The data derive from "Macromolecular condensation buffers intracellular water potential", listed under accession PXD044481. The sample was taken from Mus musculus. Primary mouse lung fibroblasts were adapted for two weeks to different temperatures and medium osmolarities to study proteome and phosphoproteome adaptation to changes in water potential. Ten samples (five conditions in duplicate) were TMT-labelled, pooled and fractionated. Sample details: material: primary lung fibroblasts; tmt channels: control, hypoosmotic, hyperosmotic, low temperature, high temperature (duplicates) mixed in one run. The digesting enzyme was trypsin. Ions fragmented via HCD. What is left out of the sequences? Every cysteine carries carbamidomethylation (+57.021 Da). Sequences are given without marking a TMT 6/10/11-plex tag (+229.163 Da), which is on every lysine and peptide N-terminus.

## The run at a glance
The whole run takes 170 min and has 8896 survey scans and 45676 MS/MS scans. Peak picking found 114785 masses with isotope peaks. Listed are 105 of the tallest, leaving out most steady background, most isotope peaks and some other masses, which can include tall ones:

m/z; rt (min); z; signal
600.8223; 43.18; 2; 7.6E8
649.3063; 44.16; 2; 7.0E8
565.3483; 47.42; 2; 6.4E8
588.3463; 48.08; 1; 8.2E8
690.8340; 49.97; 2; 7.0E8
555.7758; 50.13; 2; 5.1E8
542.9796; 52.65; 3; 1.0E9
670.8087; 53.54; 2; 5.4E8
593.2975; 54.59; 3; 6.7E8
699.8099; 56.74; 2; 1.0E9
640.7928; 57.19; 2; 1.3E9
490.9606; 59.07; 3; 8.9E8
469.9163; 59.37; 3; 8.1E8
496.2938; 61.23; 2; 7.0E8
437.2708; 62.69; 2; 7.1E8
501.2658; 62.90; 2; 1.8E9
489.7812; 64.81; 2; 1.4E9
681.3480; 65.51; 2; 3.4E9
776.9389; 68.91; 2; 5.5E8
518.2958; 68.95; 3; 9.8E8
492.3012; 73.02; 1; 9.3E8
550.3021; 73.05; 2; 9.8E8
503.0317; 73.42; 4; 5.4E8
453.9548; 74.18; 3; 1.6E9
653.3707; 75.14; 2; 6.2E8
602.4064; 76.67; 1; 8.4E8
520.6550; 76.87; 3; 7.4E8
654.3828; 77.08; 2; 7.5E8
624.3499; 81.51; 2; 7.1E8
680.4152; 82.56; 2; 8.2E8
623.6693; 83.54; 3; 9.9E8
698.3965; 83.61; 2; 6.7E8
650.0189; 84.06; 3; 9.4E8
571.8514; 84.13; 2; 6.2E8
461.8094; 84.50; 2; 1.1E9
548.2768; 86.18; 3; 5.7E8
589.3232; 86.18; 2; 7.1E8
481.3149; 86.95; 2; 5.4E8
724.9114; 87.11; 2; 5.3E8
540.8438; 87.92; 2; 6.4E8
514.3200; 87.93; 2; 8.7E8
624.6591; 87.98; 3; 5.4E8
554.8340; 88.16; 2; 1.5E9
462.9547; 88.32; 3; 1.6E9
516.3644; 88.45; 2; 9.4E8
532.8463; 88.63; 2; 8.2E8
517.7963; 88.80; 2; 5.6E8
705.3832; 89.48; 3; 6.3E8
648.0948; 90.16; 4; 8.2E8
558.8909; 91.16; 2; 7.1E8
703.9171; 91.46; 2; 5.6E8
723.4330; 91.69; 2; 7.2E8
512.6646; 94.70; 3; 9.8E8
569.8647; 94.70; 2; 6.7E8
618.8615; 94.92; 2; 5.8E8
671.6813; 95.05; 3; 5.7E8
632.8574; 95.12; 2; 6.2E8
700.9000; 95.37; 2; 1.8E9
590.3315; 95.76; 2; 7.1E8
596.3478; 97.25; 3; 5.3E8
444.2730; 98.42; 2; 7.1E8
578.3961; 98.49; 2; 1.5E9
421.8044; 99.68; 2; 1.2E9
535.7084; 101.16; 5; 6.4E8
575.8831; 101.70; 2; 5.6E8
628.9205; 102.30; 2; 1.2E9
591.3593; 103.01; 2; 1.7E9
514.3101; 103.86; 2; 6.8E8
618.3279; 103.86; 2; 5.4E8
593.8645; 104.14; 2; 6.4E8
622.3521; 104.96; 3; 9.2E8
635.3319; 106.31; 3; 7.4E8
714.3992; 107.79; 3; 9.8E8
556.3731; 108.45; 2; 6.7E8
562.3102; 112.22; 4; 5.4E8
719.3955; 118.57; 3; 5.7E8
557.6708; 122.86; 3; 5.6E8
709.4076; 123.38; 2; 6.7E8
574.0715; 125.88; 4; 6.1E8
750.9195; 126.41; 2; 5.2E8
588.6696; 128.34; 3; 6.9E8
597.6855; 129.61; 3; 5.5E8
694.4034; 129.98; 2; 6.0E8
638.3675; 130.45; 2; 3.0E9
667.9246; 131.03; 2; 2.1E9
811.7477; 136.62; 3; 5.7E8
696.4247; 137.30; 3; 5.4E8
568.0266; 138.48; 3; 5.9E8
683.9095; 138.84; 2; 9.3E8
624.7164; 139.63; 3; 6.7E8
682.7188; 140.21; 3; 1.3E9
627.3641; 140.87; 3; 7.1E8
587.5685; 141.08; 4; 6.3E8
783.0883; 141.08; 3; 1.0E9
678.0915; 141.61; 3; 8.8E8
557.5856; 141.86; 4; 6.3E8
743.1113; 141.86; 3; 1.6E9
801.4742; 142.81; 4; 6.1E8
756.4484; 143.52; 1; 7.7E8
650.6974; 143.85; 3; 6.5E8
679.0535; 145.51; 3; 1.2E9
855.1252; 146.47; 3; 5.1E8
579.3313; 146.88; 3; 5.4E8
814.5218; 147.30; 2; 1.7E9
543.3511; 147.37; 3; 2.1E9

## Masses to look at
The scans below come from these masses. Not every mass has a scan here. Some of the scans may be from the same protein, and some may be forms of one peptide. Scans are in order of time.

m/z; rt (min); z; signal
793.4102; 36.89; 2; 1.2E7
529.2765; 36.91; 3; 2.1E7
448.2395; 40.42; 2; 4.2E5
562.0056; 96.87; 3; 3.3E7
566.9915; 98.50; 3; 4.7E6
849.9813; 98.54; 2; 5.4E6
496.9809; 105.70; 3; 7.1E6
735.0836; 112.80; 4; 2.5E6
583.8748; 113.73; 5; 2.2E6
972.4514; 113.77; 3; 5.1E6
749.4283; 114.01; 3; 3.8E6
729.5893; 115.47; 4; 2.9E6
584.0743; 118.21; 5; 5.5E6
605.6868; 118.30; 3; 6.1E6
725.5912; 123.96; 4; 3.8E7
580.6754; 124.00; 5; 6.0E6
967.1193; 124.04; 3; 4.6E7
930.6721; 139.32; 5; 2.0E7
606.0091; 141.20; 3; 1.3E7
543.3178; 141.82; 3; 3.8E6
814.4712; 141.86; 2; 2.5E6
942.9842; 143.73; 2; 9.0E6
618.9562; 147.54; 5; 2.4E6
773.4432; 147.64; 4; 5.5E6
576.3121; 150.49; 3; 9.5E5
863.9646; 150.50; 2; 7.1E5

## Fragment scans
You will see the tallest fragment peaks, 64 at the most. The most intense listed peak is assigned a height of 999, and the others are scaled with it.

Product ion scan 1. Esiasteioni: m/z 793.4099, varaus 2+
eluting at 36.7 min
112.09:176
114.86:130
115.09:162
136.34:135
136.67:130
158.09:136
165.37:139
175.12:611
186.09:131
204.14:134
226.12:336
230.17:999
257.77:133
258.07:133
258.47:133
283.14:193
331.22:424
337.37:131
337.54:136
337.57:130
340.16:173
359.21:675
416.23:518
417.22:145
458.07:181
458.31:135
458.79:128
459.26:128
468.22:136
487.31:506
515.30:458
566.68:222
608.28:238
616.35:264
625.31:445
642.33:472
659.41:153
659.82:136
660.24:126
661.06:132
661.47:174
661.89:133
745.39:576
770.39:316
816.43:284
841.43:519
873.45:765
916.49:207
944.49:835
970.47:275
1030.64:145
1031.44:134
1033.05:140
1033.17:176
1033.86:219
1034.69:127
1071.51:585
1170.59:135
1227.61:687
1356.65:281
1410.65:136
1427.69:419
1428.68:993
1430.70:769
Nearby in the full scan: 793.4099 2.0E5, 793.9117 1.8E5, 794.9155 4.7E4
Matches:
1. EGVTEAGAPQGGQR: confident, 99%
Source protein: Isoform 2 of Arfaptin-1 (Arfip1, G5E8V9-2)
Labelled peaks: 112.09 is R-NH3 immonium; 158.09 is y1-NH3; 175.12 is y1; 186.09 is internal QG; 226.12 is internal PQ; 230.17 is whole tag; 283.14 is internal PQG; 331.22 is a1; 340.16 is internal PQGG; 359.21 is b1; 416.23 is b2; 417.22 is y4; 468.22 is internal PQGGQ; 487.31 is a3; 515.30 is b3; 616.35 is b4; 625.31 is y6-NH3; 642.33 is y6; 745.39 is b5; 770.39 is y8; 816.43 is b6; 841.43 is y9; 873.45 is b7; 916.49 is a8; 944.49 is b8; 970.47 is y10; 1071.51 is y11; 1170.59 is y12; 1227.61 is y13

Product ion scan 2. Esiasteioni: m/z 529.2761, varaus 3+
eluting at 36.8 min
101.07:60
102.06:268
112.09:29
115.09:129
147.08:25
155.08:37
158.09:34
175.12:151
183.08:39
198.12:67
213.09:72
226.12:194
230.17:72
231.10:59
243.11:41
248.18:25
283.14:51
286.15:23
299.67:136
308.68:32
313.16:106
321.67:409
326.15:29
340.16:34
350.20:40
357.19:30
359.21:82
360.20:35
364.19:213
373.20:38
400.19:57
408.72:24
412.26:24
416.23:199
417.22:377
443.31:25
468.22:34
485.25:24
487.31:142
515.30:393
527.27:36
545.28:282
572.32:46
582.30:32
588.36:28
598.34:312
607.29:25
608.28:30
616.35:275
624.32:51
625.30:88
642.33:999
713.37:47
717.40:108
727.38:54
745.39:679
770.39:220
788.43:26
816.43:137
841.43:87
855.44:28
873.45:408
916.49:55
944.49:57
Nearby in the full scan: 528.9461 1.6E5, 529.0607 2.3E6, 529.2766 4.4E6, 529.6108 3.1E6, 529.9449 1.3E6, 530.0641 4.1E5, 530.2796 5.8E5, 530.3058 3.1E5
Same neutral mass as scan 1, in a different charge state and at about the same time. The peaks in common include scan 1's b6, b7, b8, y1, y4, y6, y8 and y9.
Matches:
1. EGVTEAGAPQGGQR: confident, 99%
Source protein: Isoform 2 of Arfaptin-1 (Arfip1, G5E8V9-2)
Labelled peaks: 101.07 is Q immonium; 102.06 is E immonium; 112.09 is R-NH3 immonium; 158.09 is y1-NH3; 175.12 is y1; 198.12 is internal PQ-CO; 213.09 is internal TE-H2O; 226.12 is internal PQ; 230.17 is whole tag; 231.10 is internal TE; 243.11 is internal QGG; 283.14 is internal PQG; 286.15 is y2-NH3; 313.16 is y6-NH3^2; 321.67 is y6^2; 340.16 is internal PQGG; 357.19 is y7^2; 359.21 is b1; 360.20 is y3; 400.19 is y4-NH3; 416.23 is b2; 417.22 is y4; 468.22 is internal PQGGQ; 487.31 is a3; 515.30 is b3; 545.28 is y5; 588.36 is a4; 598.34 is b4-H2O; 616.35 is b4; 625.30 is y6-NH3; 642.33 is y6; 713.37 is y7; 717.40 is a5; 727.38 is b5-H2O; 745.39 is b5; 770.39 is y8; 788.43 is a6; 816.43 is b6; 841.43 is y9; 855.44 is b7-H2O; 873.45 is b7; 916.49 is a8; 944.49 is b8

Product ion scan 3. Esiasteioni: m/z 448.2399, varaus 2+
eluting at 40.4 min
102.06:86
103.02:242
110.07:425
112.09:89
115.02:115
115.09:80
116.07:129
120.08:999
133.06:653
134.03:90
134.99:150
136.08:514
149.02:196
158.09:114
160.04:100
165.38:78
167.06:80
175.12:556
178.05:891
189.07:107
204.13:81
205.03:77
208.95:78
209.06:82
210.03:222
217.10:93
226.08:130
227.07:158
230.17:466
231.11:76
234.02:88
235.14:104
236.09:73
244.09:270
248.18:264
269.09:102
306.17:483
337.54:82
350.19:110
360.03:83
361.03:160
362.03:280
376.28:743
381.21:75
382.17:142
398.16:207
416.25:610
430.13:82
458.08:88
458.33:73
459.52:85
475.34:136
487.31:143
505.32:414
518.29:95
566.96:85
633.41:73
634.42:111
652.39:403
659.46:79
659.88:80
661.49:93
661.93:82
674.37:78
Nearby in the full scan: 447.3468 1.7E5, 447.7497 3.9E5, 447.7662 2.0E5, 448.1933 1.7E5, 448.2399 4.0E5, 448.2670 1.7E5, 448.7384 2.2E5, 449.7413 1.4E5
Matches: none found

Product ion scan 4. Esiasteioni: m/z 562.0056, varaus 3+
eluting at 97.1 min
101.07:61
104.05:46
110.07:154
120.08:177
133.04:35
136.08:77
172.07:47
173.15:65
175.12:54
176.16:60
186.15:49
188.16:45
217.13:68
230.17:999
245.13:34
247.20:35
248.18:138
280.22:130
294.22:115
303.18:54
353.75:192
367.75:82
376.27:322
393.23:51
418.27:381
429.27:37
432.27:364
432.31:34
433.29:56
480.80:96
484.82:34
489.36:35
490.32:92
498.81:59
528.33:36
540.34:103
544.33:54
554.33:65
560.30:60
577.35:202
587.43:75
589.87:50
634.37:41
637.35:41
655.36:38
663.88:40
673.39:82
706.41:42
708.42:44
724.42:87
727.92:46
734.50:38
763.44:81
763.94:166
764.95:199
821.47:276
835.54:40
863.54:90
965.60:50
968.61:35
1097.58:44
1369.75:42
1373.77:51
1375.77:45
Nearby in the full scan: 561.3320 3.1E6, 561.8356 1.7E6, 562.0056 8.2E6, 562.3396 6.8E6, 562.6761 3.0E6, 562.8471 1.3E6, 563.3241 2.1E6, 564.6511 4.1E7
Matches:
1. KFEPFSNK: confident, 99%
Source protein: Calreticulin (Calr, P14211)
Labelled peaks: 120.08 is F immonium; 230.17 is whole tag; 294.22 is b1^2; 367.75 is b2^2; 376.27 is y1; 432.27 is b3^2; 480.80 is b4^2; 490.32 is y2; 554.33 is b5^2; 577.35 is y3; 587.43 is b1; 706.41 is y4-H2O; 724.42 is y4; 734.50 is b2; 821.47 is y5; 835.54 is a3; 863.54 is b3; 1097.58 is y7

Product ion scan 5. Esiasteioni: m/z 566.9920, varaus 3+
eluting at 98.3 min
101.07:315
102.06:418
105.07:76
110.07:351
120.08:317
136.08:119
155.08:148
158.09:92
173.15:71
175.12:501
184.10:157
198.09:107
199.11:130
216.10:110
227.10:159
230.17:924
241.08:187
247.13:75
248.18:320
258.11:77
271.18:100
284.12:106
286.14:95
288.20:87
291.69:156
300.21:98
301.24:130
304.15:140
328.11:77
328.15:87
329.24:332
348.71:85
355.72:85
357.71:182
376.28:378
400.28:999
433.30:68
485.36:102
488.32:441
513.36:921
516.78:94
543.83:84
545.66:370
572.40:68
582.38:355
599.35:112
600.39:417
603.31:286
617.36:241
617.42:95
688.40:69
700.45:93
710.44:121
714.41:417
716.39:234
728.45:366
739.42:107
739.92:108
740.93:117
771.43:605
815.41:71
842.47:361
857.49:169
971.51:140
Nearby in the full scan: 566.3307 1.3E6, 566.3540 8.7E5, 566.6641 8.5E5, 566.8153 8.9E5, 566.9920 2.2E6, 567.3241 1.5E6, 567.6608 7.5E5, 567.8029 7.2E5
Matches:
1. VALSQEAGPETVLR: confident, 99%
Source protein: RUS family member 1 (Rusf1, Q91W34)
Labelled peaks: 101.07 is Q immonium; 102.06 is E immonium; 155.08 is internal GP; 158.09 is y1-NH3; 175.12 is y1; 198.09 is internal SQ-H2O; 199.11 is internal PE-CO; 216.10 is internal SQ; 227.10 is internal PE; 230.17 is whole tag; 258.11 is internal QE; 271.18 is y2-NH3; 284.12 is internal GPE; 288.20 is y2; 301.24 is a1; 328.15 is internal PET; 329.24 is b1; 348.71 is y6-H2O^2; 357.71 is y6^2; 400.28 is b2; 485.36 is a3; 488.32 is y4; 513.36 is b3; 572.40 is a4; 582.38 is b4-H2O; 599.35 is y5-H2O; 600.39 is b4; 617.36 is y5; 700.45 is a5; 710.44 is b5-H2O; 714.41 is y6; 728.45 is b5; 771.43 is y7; 842.47 is y8; 857.49 is b6; 971.51 is y9

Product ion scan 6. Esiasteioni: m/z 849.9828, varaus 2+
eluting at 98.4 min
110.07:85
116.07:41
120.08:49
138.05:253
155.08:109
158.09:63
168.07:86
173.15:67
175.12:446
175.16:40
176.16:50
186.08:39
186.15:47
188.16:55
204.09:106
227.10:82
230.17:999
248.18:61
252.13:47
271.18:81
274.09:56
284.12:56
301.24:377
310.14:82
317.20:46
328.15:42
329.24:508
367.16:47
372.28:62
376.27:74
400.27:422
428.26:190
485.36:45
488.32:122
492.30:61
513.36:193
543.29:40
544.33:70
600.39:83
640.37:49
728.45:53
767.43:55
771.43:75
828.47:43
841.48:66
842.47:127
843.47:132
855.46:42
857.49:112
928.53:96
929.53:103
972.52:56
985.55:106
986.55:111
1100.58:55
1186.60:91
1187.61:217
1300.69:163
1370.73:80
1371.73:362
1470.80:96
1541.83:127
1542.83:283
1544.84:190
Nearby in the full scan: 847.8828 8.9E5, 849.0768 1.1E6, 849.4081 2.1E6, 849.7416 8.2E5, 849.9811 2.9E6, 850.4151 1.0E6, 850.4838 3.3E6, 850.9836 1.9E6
The same neutral mass as scan 5, at another charge and at about the same time. Recurring here: scan 5's b3, b4, b5, b6, y1, y4, y7 and y8.
Matches:
1. VALSQEAGPETVLR: confident, 99%
Source protein: RUS family member 1 (Rusf1, Q91W34)
Labelled peaks: 158.09 is y1-NH3; 175.12 is y1; 230.17 is whole tag; 271.18 is y2-NH3; 284.12 is internal GPE; 301.24 is a1; 310.14 is internal PET-H2O; 328.15 is internal PET; 329.24 is b1; 372.28 is a2; 400.27 is b2; 485.36 is a3; 488.32 is y4; 513.36 is b3; 600.39 is b4; 728.45 is b5; 771.43 is y7; 842.47 is y8; 843.47 is y8+i; 857.49 is b6; 928.53 is b7; 929.53 is b7+i; 985.55 is b8; 986.55 is b8+i; 1186.60 is y11; 1370.73 is y13

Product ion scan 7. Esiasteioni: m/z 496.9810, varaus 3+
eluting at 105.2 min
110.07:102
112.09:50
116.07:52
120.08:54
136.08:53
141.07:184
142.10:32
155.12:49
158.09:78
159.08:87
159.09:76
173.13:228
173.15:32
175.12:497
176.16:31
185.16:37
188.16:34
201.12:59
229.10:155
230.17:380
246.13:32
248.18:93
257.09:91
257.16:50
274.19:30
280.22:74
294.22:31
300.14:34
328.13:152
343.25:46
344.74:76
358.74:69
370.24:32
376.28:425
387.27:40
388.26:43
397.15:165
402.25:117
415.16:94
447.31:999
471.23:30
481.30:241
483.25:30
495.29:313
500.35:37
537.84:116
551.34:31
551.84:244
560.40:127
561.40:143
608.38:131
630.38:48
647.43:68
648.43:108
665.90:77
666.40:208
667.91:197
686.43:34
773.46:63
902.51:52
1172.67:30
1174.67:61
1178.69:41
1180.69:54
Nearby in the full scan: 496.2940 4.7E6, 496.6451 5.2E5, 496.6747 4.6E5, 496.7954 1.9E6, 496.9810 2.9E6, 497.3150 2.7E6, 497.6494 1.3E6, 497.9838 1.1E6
Matches:
1. KESWILVR: confident, 99%
Source protein: RUS family member 1 (Rusf1, Q91W34)
Labelled peaks: 112.09 is R-NH3 immonium; 158.09 is y1-NH3; 159.09 is W immonium; 175.12 is y1; 230.17 is whole tag; 257.16 is y2-NH3; 274.19 is y2; 294.22 is b1^2; 358.74 is b2^2; 370.24 is y3-NH3; 387.27 is y3; 402.25 is b3^2; 495.29 is b4^2; 500.35 is y4; 551.84 is b5^2; 608.38 is b6^2; 686.43 is y5; 773.46 is y6; 902.51 is y7

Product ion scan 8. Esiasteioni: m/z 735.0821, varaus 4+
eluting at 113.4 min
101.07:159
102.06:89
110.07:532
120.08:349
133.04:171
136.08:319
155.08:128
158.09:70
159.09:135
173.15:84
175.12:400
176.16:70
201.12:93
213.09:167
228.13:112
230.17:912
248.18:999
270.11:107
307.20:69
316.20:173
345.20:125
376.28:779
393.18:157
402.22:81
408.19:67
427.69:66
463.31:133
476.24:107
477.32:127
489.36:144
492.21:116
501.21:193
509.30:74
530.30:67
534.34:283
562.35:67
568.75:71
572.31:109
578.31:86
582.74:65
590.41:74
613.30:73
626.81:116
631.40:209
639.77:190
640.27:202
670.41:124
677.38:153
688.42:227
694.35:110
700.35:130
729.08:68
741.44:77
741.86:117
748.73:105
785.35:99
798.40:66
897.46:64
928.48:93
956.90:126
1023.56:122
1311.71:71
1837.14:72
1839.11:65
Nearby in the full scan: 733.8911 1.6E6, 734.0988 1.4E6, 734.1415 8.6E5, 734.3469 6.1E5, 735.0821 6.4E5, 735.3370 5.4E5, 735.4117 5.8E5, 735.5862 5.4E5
Matches:
1. DMHGDSEYNIM(ox)FGPDICGPGTK with a sodium ion in place of a proton (+21.982 Da) (unlocalised): probable, 90%
Source protein: Calreticulin (Calr, P14211)
Labelled peaks: 102.06 is E immonium; 110.07 is H immonium; 120.08 is F immonium; 133.04 is C(cam) immonium; 136.08 is Y immonium; 155.08 is internal GP; 228.13 is internal NI; 230.17 is whole tag; 307.20 is y4-H2O^2; 316.20 is y4^2; 345.20 is b1; 376.28 is y1; 393.18 is b5^2; 427.69 is b6-H2O^2; 476.24 is b2; 477.32 is y2; 492.21 is b7-H2O^2; 501.21 is b7^2; 534.34 is y3; 582.74 is b8^2; 613.30 is b3; 626.81 is y10^2; 631.40 is y4; 639.77 is b9^2; 640.27 is b9^2+i; 670.41 is y5-H2O; 688.42 is y5; 700.35 is y11^2; 785.35 is b5

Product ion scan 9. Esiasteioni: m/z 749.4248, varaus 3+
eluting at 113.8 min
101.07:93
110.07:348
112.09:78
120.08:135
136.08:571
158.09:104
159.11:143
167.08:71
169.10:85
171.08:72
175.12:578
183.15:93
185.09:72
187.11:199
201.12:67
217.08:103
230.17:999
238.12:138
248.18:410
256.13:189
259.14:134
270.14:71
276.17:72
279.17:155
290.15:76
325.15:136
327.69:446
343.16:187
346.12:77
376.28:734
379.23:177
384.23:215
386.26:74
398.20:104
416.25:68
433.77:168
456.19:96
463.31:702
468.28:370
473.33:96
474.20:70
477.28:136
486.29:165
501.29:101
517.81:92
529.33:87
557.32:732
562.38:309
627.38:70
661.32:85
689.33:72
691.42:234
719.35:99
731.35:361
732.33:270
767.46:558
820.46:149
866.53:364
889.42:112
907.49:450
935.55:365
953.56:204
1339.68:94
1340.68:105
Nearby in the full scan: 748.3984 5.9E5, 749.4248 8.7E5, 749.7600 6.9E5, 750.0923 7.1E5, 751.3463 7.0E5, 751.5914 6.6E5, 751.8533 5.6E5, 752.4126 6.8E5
Matches:
1. QQAPLVSVSTVSEEVSK: confident, 99%
Source protein: Brefeldin A-inhibited guanine nucleotide-exchange protein 1 (Arfgef1, G3X9K3)
Labelled peaks: 101.07 is Q immonium; 230.17 is whole tag; 346.12 is internal SEE; 376.28 is y1; 463.31 is y2; 468.28 is b2-H2O; 486.29 is b2; 529.33 is a3; 557.32 is b3; 562.38 is y3; 691.42 is y4; 767.46 is b5; 820.46 is y5; 866.53 is b6; 907.49 is y6; 935.55 is b7-H2O; 953.56 is b7

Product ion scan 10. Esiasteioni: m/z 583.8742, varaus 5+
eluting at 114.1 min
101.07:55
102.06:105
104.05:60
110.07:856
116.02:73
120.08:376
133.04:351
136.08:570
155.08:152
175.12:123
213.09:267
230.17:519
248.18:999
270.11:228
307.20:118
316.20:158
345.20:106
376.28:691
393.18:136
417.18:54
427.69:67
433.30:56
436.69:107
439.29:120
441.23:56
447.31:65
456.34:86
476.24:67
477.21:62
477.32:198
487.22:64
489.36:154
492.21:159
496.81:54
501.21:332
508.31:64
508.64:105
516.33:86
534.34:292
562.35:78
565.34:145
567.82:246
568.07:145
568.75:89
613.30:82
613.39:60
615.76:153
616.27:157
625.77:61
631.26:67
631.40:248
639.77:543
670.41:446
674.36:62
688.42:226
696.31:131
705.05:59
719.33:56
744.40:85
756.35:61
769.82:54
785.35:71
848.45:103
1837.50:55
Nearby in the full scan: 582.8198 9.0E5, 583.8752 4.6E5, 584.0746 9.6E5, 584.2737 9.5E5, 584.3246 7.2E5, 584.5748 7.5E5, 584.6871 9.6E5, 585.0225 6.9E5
Relative to scan 8, this peptide measures about 21.96 Da lighter. Shared peaks include scan 8's b7^2, b9^2, y1, y2, y3, y4, y4^2 and y5.
Matches:
1. DMHGDSEYNIM(ox)FGPDICGPGTK: confident, 99%
Source protein: Calreticulin (Calr, P14211)
Labelled peaks: 102.06 is E immonium; 104.05 is M immonium; 110.07 is H immonium; 120.08 is F immonium; 133.04 is C(cam) immonium; 136.08 is Y immonium; 155.08 is internal GP; 213.09 is internal PD; 230.17 is whole tag; 270.11 is internal GPD; 307.20 is y4-H2O^2; 316.20 is y4^2; 345.20 is b1; 376.28 is y1; 393.18 is b5^2; 417.18 is internal FGPD; 427.69 is b6-H2O^2; 436.69 is b6^2; 476.24 is b2; 477.32 is y2; 492.21 is b7-H2O^2; 501.21 is b7^2; 516.33 is y3-H2O; 534.34 is y3; 613.30 is b3; 613.39 is y4-H2O; 631.26 is b9-NH3^2; 631.40 is y4; 639.77 is b9^2; 670.41 is y5-H2O; 688.42 is y5; 696.31 is b10^2; 769.82 is b11^2; 785.35 is b5; 848.45 is y6

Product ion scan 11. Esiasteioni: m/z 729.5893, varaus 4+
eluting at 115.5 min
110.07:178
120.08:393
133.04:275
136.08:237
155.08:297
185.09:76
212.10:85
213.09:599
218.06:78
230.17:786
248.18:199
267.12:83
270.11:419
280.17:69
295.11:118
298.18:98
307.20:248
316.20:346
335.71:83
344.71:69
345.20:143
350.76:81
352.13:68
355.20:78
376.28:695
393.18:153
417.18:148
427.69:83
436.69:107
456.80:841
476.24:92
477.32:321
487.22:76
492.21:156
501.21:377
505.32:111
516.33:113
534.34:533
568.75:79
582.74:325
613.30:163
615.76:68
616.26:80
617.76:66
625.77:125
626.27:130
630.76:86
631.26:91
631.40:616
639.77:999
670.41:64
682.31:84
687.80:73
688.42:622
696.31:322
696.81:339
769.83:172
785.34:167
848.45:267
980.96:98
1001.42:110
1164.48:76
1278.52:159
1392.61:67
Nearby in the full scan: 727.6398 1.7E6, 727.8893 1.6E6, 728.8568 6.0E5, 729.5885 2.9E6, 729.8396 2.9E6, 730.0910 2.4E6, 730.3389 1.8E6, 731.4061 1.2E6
The same neutral mass as scan 10, in a different charge state. Recurring here: that scan's b11^2, y1, y2, y3, y4, y4^2, y5 and y6.
Matches:
1. DMHGDSEYNIM(ox)FGPDICGPGTK: confident, 99%
Source protein: Calreticulin (Calr, P14211)
Labelled peaks: 110.07 is H immonium; 120.08 is F immonium; 133.04 is C(cam) immonium; 136.08 is Y immonium; 155.08 is internal GP; 185.09 is internal PD-CO; 212.10 is internal GPG; 213.09 is internal PD; 218.06 is internal CG; 230.17 is whole tag; 267.12 is internal M(ox)F-CO; 270.11 is internal GPD; 295.11 is internal M(ox)F; 307.20 is y4-H2O^2; 316.20 is y4^2; 335.71 is y5-H2O^2; 344.71 is y5^2; 345.20 is b1; 352.13 is internal M(ox)FG; 376.28 is y1; 393.18 is b5^2; 417.18 is internal FGPD; 427.69 is b6-H2O^2; 436.69 is b6^2; 476.24 is b2; 477.32 is y2; 492.21 is b7-H2O^2; 501.21 is b7^2; 516.33 is y3-H2O; 534.34 is y3; 582.74 is b8^2; 613.30 is b3; 630.76 is b9-H2O^2; 631.26 is b9-NH3^2; 631.40 is y4; 639.77 is b9^2; 670.41 is y5-H2O; 687.80 is b10-NH3^2; 688.42 is y5; 696.31 is b10^2; 696.81 is b10^2+i; 769.83 is b11^2; 785.34 is b5; 848.45 is y6; 1001.42 is b7; 1164.48 is b8; 1278.52 is b9

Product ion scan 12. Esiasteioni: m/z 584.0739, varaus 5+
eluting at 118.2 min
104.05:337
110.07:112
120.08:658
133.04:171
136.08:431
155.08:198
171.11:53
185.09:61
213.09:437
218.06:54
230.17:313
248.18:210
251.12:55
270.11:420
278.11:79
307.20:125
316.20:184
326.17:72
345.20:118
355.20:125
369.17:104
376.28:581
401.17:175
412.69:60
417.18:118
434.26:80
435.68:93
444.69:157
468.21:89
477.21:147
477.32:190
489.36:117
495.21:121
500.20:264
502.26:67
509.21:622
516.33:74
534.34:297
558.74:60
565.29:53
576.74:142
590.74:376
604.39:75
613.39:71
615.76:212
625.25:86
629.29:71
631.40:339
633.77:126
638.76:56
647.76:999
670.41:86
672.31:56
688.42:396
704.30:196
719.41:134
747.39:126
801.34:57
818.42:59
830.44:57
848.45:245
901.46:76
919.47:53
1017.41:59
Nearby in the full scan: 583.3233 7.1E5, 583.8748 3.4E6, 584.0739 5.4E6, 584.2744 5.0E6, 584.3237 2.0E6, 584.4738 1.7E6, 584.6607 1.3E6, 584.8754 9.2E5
Matches:
1. DM(ox)HGDSEYNIMFGPDICGPGTK with an M+1 precursor: probable, 95%
Source protein: Calreticulin (Calr, P14211)
Labelled peaks: 104.05 is M immonium; 110.07 is H immonium; 120.08 is F immonium; 133.04 is C(cam) immonium; 136.08 is Y immonium; 155.08 is internal GP; 185.09 is internal PD-CO; 213.09 is internal PD; 218.06 is internal CG; 230.17 is whole tag; 270.11 is internal GPD; 278.11 is internal YN; 307.20 is y4-H2O^2; 316.20 is y4^2; 326.17 is internal PDI; 345.20 is b1; 376.28 is y1; 401.17 is b5^2; 417.18 is internal FGPD; 435.68 is b6-H2O^2; 444.69 is b6^2; 477.32 is y2; 500.20 is b7-H2O^2; 509.21 is b7^2; 516.33 is y3-H2O; 534.34 is y3; 565.29 is b3-CH4SO; 590.74 is b8^2; 613.39 is y4-H2O; 629.29 is b3; 631.40 is y4; 638.76 is b9-H2O^2; 647.76 is b9^2; 670.41 is y5-H2O; 688.42 is y5; 704.30 is b10^2; 801.34 is b5; 830.44 is y6-H2O; 848.45 is y6; 1017.41 is b7

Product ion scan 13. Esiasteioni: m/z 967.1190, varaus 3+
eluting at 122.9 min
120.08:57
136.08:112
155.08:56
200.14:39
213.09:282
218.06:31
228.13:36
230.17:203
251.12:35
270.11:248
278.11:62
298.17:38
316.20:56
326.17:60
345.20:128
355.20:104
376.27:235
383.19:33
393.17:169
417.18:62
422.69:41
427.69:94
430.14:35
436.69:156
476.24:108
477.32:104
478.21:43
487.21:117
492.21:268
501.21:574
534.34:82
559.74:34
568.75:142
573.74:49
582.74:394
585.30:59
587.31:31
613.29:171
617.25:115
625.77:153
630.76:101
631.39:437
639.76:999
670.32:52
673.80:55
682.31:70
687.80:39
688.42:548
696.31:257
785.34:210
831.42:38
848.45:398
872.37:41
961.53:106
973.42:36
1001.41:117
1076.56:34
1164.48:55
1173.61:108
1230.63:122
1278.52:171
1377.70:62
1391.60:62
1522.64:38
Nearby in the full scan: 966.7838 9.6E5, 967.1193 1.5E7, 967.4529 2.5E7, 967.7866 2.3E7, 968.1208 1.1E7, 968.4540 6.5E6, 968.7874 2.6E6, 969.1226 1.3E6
Compared with scan 11, this peptide measures about 15.99 Da lighter. Recurring here: scan 11's b10^2, y1, y2, y3, y4, y4^2, y5 and y6.
Matches:
1. DMHGDSEYNIMFGPDICGPGTK: confident, 99%
Source protein: Calreticulin (Calr, P14211)
Labelled peaks: 120.08 is F immonium; 136.08 is Y immonium; 155.08 is internal GP; 200.14 is internal NI-CO; 213.09 is internal PD; 218.06 is internal CG; 228.13 is internal NI; 230.17 is whole tag; 270.11 is internal GPD; 278.11 is internal YN; 316.20 is y4^2; 326.17 is internal PDI; 345.20 is b1; 376.27 is y1; 383.19 is internal GPDI; 393.17 is b5^2; 417.18 is internal FGPD; 427.69 is b6-H2O^2; 436.69 is b6^2; 476.24 is b2; 477.32 is y2; 492.21 is b7-H2O^2; 501.21 is b7^2; 534.34 is y3; 573.74 is b8-H2O^2; 582.74 is b8^2; 585.30 is a3; 587.31 is y9^2; 613.29 is b3; 630.76 is b9-H2O^2; 631.39 is y4; 639.76 is b9^2; 670.32 is b4; 687.80 is b10-NH3^2; 688.42 is y5; 696.31 is b10^2; 785.34 is b5; 831.42 is y6-NH3; 848.45 is y6; 872.37 is b6; 961.53 is y7; 973.42 is a7; 1001.41 is b7; 1076.56 is y8; 1164.48 is b8; 1173.61 is y9; 1230.63 is y10; 1278.52 is b9; 1377.70 is y11; 1391.60 is b10; 1522.64 is b11

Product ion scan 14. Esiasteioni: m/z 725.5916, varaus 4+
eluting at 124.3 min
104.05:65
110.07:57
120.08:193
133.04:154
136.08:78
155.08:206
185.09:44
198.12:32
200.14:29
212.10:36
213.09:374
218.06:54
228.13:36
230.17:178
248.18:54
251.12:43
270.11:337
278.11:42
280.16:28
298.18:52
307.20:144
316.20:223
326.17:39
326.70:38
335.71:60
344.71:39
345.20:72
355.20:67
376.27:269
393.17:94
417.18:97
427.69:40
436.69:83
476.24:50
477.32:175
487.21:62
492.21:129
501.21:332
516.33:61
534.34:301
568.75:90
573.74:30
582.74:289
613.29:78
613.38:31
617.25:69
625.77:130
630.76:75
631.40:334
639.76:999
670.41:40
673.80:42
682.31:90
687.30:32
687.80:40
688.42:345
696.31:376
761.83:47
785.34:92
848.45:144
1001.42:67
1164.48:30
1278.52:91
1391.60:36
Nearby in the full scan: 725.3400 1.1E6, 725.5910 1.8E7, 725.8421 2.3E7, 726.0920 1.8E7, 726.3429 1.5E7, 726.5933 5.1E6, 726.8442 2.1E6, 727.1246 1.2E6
The same neutral mass as scan 13, at another charge. The peaks in common include scan 13's b10^2, y1, y2, y3, y4, y4^2, y5 and y6.
Matches:
1. DMHGDSEYNIMFGPDICGPGTK: confident, 99%
Source protein: Calreticulin (Calr, P14211)
Labelled peaks: 104.05 is M immonium; 110.07 is H immonium; 120.08 is F immonium; 133.04 is C(cam) immonium; 136.08 is Y immonium; 155.08 is internal GP; 185.09 is internal PD-CO; 200.14 is internal NI-CO; 212.10 is internal GPG; 213.09 is internal PD; 218.06 is internal CG; 228.13 is internal NI; 230.17 is whole tag; 270.11 is internal GPD; 278.11 is internal YN; 307.20 is y4-H2O^2; 316.20 is y4^2; 326.17 is internal PDI; 335.71 is y5-H2O^2; 344.71 is y5^2; 345.20 is b1; 376.27 is y1; 393.17 is b5^2; 417.18 is internal FGPD; 427.69 is b6-H2O^2; 436.69 is b6^2; 476.24 is b2; 477.32 is y2; 492.21 is b7-H2O^2; 501.21 is b7^2; 516.33 is y3-H2O; 534.34 is y3; 573.74 is b8-H2O^2; 582.74 is b8^2; 613.29 is b3; 613.38 is y4-H2O; 630.76 is b9-H2O^2; 631.40 is y4; 639.76 is b9^2; 670.41 is y5-H2O; 687.30 is b10-H2O^2; 687.80 is b10-NH3^2; 688.42 is y5; 696.31 is b10^2; 761.83 is b11^2; 785.34 is b5; 848.45 is y6; 1001.42 is b7; 1164.48 is b8; 1278.52 is b9; 1391.60 is b10

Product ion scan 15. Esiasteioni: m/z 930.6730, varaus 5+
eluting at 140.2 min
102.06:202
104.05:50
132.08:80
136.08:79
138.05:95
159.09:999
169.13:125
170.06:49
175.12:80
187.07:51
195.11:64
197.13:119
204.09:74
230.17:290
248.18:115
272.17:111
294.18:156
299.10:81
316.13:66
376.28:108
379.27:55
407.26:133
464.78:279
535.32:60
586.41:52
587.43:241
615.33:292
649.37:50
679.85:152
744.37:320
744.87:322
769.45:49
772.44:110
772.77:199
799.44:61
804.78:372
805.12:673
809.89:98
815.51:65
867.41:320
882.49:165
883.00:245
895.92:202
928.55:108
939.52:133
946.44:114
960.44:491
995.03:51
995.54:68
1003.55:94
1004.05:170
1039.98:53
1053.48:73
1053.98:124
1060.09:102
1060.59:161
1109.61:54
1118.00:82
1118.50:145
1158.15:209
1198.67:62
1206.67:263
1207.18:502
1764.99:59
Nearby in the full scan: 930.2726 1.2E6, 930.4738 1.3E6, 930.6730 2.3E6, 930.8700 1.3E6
Matches:
1. KPEDWDEEMDGEWEPPVIQNPEYKGEW(ox)KPR with an M+3 precursor: possible, 55%
2. KPEDWDEEMDGEWEPPVIQNP(ox)EYKGEWKPR with an M+3 precursor: possible, 40%
These differ only in where the modification sits.
Source protein: Calreticulin (Calr, P14211)
Labelled peaks for the leading candidate: 102.06 is E immonium; 104.05 is M immonium; 136.08 is Y immonium; 159.09 is W immonium; 169.13 is internal PV-CO; 175.12 is y1; 187.07 is internal GE; 195.11 is internal PP; 197.13 is internal PV; 230.17 is whole tag; 272.17 is y2; 294.18 is internal PPV; 316.13 is internal EW; 407.26 is b3^2; 464.78 is b4^2; 535.32 is internal PPVIQ; 587.43 is b1; 615.33 is b6^2; 649.37 is internal PPVIQN; 679.85 is b7^2; 744.37 is b8^2; 744.87 is b8^2+i; 769.45 is y8^2; 772.44 is y15^3; 772.77 is y15^3+i; 804.78 is y16^3; 805.12 is y16^3+i; 809.89 is b9^2; 867.41 is b10^2; 882.49 is y10^2; 883.00 is y10^2+i; 895.92 is b11^2; 928.55 is b4; 939.52 is y11^2; 960.44 is b12^2; 995.03 is y12-NH3^2; 995.54 is y12-NH3^2+i; 1003.55 is y12^2; 1004.05 is y12^2+i; 1053.48 is b13^2; 1053.98 is b13^2+i; 1060.09 is y13^2; 1060.59 is y13^2+i; 1109.61 is y14^2; 1118.00 is b14^2; 1118.50 is b14^2+i; 1158.15 is y15^2; 1206.67 is y16^2; 1207.18 is y16^2+i

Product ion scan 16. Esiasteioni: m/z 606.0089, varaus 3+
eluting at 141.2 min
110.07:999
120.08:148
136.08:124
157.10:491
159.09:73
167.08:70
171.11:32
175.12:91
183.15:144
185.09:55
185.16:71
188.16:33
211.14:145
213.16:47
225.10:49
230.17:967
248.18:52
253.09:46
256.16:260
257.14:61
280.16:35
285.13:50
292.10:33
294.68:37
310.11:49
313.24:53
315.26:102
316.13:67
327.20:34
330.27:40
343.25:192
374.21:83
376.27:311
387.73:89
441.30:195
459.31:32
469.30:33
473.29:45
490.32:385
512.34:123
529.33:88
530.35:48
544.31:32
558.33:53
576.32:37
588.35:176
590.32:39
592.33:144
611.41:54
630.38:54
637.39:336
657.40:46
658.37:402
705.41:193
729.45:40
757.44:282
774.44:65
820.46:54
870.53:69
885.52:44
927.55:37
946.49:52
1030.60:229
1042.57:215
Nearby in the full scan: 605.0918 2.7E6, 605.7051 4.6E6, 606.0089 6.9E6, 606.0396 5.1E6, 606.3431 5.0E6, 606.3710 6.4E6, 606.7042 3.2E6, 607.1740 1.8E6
Matches:
1. IWEVIGDHFNK: confident, 99%
Source protein: Brefeldin A-inhibited guanine nucleotide-exchange protein 1 (Arfgef1, G3X9K3)
Labelled peaks: 110.07 is H immonium; 120.08 is F immonium; 159.09 is W immonium; 171.11 is internal IG; 185.16 is internal VI-CO; 213.16 is internal VI; 225.10 is internal DH-CO; 230.17 is whole tag; 253.09 is internal DH; 257.14 is internal HF-CO; 285.13 is internal HF; 310.11 is internal GDH; 315.26 is a1; 316.13 is internal WE; 343.25 is b1; 376.27 is y1; 387.73 is y4^2; 473.29 is y2-NH3; 490.32 is y2; 529.33 is b2; 590.32 is b8^2; 630.38 is a3; 637.39 is y3; 658.37 is b3; 729.45 is a4; 757.44 is b4; 774.44 is y4; 870.53 is b5; 927.55 is b6; 946.49 is y6; 1042.57 is b7

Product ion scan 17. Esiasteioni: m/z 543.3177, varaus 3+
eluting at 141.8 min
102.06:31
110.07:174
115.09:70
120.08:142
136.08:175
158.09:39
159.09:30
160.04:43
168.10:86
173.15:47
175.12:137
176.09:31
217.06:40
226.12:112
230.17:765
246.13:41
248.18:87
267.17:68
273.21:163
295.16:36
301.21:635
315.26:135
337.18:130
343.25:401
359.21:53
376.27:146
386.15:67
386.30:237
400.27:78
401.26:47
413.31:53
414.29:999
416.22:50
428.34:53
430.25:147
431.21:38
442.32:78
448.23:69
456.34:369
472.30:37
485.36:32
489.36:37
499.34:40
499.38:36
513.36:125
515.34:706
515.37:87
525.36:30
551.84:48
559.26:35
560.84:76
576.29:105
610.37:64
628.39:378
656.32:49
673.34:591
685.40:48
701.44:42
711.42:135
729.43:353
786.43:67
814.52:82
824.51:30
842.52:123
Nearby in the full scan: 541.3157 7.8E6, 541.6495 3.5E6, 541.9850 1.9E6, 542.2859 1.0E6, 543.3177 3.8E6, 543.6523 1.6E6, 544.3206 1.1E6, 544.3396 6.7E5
Matches:
1. LGIDTLLPQCLR: confident, 99%
Source protein: Ubiquitin carboxyl-terminal hydrolase 36 (Usp36, B1AQJ2)
Labelled peaks: 158.09 is y1-NH3; 175.12 is y1; 230.17 is whole tag; 315.26 is a1; 337.18 is y5^2; 343.25 is b1; 386.15 is internal PQC; 400.27 is b2; 431.21 is y3-NH3; 448.23 is y3; 485.36 is a3; 513.36 is b3; 559.26 is y4-NH3; 576.29 is y4; 610.37 is b4-H2O; 628.39 is b4; 656.32 is y5-NH3; 673.34 is y5; 701.44 is a5; 711.42 is b5-H2O; 729.43 is b5; 786.43 is y6; 814.52 is a6; 824.51 is b6-H2O; 842.52 is b6

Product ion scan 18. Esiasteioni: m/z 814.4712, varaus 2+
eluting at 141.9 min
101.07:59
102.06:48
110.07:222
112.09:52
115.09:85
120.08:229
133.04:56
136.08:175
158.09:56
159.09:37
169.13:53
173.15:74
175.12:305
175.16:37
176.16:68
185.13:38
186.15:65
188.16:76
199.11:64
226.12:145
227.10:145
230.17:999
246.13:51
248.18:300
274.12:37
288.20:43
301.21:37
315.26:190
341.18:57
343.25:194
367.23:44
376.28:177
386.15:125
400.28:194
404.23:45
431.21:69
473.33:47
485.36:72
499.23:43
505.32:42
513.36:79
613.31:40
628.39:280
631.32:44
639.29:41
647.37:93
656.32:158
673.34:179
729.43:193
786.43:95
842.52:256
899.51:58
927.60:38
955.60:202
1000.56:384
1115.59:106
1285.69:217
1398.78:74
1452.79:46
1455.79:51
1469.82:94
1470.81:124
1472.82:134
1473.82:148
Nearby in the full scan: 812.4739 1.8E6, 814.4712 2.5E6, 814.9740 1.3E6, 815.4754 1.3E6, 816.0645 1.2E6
The same neutral mass as scan 17, at another charge and at about the same time. Recurring here: scan 17's b2, b3, b4, b5, b6, y1, y5 and y6.
Matches:
1. LGIDTLLPQCLR: confident, 99%
Source protein: Ubiquitin carboxyl-terminal hydrolase 36 (Usp36, B1AQJ2)
Labelled peaks: 101.07 is Q immonium; 112.09 is R-NH3 immonium; 133.04 is C(cam) immonium; 158.09 is y1-NH3; 175.12 is y1; 226.12 is internal PQ; 230.17 is whole tag; 246.13 is internal CL-CO; 274.12 is internal CL; 288.20 is y2; 315.26 is a1; 343.25 is b1; 386.15 is internal PQC; 400.28 is b2; 431.21 is y3-NH3; 485.36 is a3; 499.23 is internal LPQC; 513.36 is b3; 628.39 is b4; 656.32 is y5-NH3; 673.34 is y5; 729.43 is b5; 786.43 is y6; 842.52 is b6; 899.51 is y7; 927.60 is a7; 955.60 is b7; 1000.56 is y8; 1115.59 is y9; 1285.69 is y11

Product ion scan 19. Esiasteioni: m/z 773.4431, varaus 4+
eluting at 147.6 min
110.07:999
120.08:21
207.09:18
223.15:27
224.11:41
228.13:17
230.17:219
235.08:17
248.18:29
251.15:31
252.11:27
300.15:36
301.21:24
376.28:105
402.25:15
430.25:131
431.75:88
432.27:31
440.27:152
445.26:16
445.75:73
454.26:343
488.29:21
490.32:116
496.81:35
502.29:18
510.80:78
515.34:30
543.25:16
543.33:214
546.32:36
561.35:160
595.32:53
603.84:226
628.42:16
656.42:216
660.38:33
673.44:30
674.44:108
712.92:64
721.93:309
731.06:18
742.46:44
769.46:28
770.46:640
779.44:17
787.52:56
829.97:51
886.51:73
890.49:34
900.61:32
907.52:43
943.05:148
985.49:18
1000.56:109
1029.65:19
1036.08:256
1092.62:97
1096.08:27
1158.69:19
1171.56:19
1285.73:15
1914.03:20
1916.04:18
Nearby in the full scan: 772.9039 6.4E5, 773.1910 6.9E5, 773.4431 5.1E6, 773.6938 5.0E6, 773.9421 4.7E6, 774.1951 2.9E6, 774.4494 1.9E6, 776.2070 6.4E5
Matches:
1. AEIINHLADLLTDQREEILLANK: confident, 99%
Source protein: Delta-1-pyrroline-5-carboxylate synthase (Aldh18a1, Q9Z110)
Labelled peaks: 110.07 is H immonium; 223.15 is internal HL-CO; 224.11 is internal NH-CO; 228.13 is internal IN; 230.17 is whole tag; 251.15 is internal HL; 252.11 is internal NH; 300.15 is internal LAD; 301.21 is b1; 376.28 is y1; 402.25 is a2; 430.25 is b2; 445.26 is b6-H2O^2; 445.75 is b6-NH3^2; 454.26 is b6^2; 490.32 is y2; 502.29 is b7-NH3^2; 510.80 is b7^2; 543.25 is internal QREE; 543.33 is b3; 546.32 is b8^2; 561.35 is y3; 595.32 is b9-NH3^2; 603.84 is b9^2; 628.42 is a4; 656.42 is b4; 660.38 is b10^2; 674.44 is y4; 712.92 is y10-H2O^2; 721.93 is y10^2; 731.06 is b17^3; 742.46 is a5; 770.46 is b5; 779.44 is y11^2; 787.52 is y5; 829.97 is y12^2; 886.51 is y13^2; 890.49 is b6-NH3; 900.61 is y6; 907.52 is b6; 943.05 is y14^2; 1000.56 is y15^2; 1029.65 is y7; 1036.08 is y16^2; 1092.62 is y17^2; 1096.08 is b17^2; 1158.69 is y8; 1916.04 is b15-NH3

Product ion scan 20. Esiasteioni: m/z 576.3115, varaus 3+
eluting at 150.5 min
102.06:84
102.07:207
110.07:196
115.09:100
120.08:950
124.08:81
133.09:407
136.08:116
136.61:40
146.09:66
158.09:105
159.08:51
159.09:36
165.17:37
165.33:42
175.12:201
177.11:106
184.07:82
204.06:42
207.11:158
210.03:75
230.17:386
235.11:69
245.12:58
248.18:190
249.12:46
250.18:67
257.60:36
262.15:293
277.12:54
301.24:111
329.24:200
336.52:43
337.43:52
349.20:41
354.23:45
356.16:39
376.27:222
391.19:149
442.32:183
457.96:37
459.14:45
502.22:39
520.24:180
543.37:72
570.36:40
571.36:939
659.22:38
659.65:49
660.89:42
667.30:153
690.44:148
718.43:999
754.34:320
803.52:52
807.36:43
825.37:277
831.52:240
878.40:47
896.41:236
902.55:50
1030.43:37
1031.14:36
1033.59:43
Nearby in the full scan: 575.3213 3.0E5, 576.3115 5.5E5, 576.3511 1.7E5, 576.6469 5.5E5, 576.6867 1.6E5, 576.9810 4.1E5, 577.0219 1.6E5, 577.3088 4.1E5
Matches:
1. VLEFLAASFEESR: confident, 99%
Source protein: Periodic tryptophan protein 2 homolog (Pwp2, Q8BU03)
Labelled peaks: 102.06 is E immonium; 120.08 is F immonium; 158.09 is y1-NH3; 159.08 is internal AS; 175.12 is y1; 207.11 is internal SF-CO; 230.17 is whole tag; 235.11 is internal SF; 245.12 is y2-NH3; 249.12 is internal EF-CO; 262.15 is y2; 277.12 is internal EF; 301.24 is a1; 329.24 is b1; 391.19 is y3; 442.32 is b2; 502.22 is y4-H2O; 520.24 is y4; 543.37 is a3; 571.36 is b3; 667.30 is y5; 690.44 is a4; 718.43 is b4; 754.34 is y6; 803.52 is a5; 807.36 is y7-H2O; 825.37 is y7; 831.52 is b5; 878.40 is y8-H2O; 896.41 is y8; 902.55 is b6

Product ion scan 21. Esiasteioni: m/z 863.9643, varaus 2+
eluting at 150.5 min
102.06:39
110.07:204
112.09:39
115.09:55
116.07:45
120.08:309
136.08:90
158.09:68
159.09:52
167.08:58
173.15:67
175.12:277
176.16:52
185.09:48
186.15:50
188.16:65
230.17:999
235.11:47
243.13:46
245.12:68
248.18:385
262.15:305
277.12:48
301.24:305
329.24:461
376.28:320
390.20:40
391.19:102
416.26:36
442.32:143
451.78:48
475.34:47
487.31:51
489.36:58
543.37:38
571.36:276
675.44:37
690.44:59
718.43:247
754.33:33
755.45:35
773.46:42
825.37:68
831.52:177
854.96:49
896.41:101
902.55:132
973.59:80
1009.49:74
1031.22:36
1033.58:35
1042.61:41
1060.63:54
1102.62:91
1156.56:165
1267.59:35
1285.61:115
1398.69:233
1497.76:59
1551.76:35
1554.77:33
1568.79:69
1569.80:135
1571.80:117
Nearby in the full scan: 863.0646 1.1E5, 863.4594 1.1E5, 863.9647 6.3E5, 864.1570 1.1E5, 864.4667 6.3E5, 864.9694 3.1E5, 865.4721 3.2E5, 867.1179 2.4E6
The same neutral mass as scan 20, at another charge and at about the same time. Shared peaks include that scan's b5, b6, y1, y2, y3, y6, y7 and y8.
Matches:
1. VLEFLAASFEESR: confident, 99%
Source protein: Periodic tryptophan protein 2 homolog (Pwp2, Q8BU03)
Labelled peaks: 102.06 is E immonium; 112.09 is R-NH3 immonium; 120.08 is F immonium; 158.09 is y1-NH3; 175.12 is y1; 230.17 is whole tag; 235.11 is internal SF; 243.13 is internal LE; 245.12 is y2-NH3; 262.15 is y2; 277.12 is internal EF; 301.24 is a1; 329.24 is b1; 390.20 is internal LEF; 391.19 is y3; 442.32 is b2; 543.37 is a3; 571.36 is b3; 690.44 is a4; 718.43 is b4; 754.33 is y6; 825.37 is y7; 831.52 is b5; 854.96 is precursor-H2O^2; 896.41 is y8; 902.55 is b6; 973.59 is b7; 1009.49 is y9; 1042.61 is b8-H2O; 1060.63 is b8; 1156.56 is y10; 1267.59 is y11-H2O; 1285.61 is y11; 1398.69 is y12

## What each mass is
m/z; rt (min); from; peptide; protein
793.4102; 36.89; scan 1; EGVTEAGAPQGGQR; Arfip1
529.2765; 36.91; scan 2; EGVTEAGAPQGGQR; Arfip1
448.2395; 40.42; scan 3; unknown; -
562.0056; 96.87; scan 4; KFEPFSNK; Calr
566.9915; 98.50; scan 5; VALSQEAGPETVLR; Rusf1
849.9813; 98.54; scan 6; VALSQEAGPETVLR; Rusf1
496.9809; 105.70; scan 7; KESWILVR; Rusf1
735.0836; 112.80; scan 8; DMHGDSEYNIM(ox)FGPDICGPGTK with a sodium ion in place of a proton (+21.982 Da) (unlocalised); Calr
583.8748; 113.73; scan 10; DMHGDSEYNIM(ox)FGPDICGPGTK; Calr
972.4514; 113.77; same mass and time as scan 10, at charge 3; DMHGDSEYNIM(ox)FGPDICGPGTK; Calr
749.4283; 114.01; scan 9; QQAPLVSVSTVSEEVSK; Arfgef1
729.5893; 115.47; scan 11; DMHGDSEYNIM(ox)FGPDICGPGTK; Calr
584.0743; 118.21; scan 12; DM(ox)HGDSEYNIMFGPDICGPGTK with an M+1 precursor; Calr
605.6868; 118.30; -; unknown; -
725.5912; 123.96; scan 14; DMHGDSEYNIMFGPDICGPGTK; Calr
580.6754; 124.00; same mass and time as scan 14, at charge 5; DMHGDSEYNIMFGPDICGPGTK; Calr
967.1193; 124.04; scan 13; DMHGDSEYNIMFGPDICGPGTK; Calr
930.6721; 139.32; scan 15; KPEDWDEEMDGEWEPPVIQNPEYKGEW(ox)KPR with an M+3 precursor (site uncertain); Calr
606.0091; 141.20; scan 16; IWEVIGDHFNK; Arfgef1
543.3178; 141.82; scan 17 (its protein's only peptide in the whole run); LGIDTLLPQCLR; Usp36 (rests on one peptide)
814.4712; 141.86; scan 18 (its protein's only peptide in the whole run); LGIDTLLPQCLR; Usp36 (rests on one peptide)
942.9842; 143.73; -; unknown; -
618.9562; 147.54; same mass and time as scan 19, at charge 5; AEIINHLADLLTDQREEILLANK; Aldh18a1
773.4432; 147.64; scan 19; AEIINHLADLLTDQREEILLANK; Aldh18a1
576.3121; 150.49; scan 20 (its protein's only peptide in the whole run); VLEFLAASFEESR; Pwp2 (rests on one peptide)
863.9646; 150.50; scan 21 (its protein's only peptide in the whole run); VLEFLAASFEESR; Pwp2 (rests on one peptide)

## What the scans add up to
- Scans 4, 8, 10, 11, 12, 13, 14 and 15: 3 peptides of Calreticulin (Calr, P14211). These scans cover residues 80-87, 121-142 and 249-278 of its 416 residues.
- Scans 5, 6 and 7: 2 peptides of RUS family member 1 (Rusf1, Q91W34). These scans cover residues 365-378 and 412-419 of its 466 residues.
- Scans 9 and 16: 2 peptides of Brefeldin A-inhibited guanine nucleotide-exchange protein 1 (Arfgef1, G3X9K3). These scans cover residues 1184-1194 and 1582-1598 of its 1846 residues.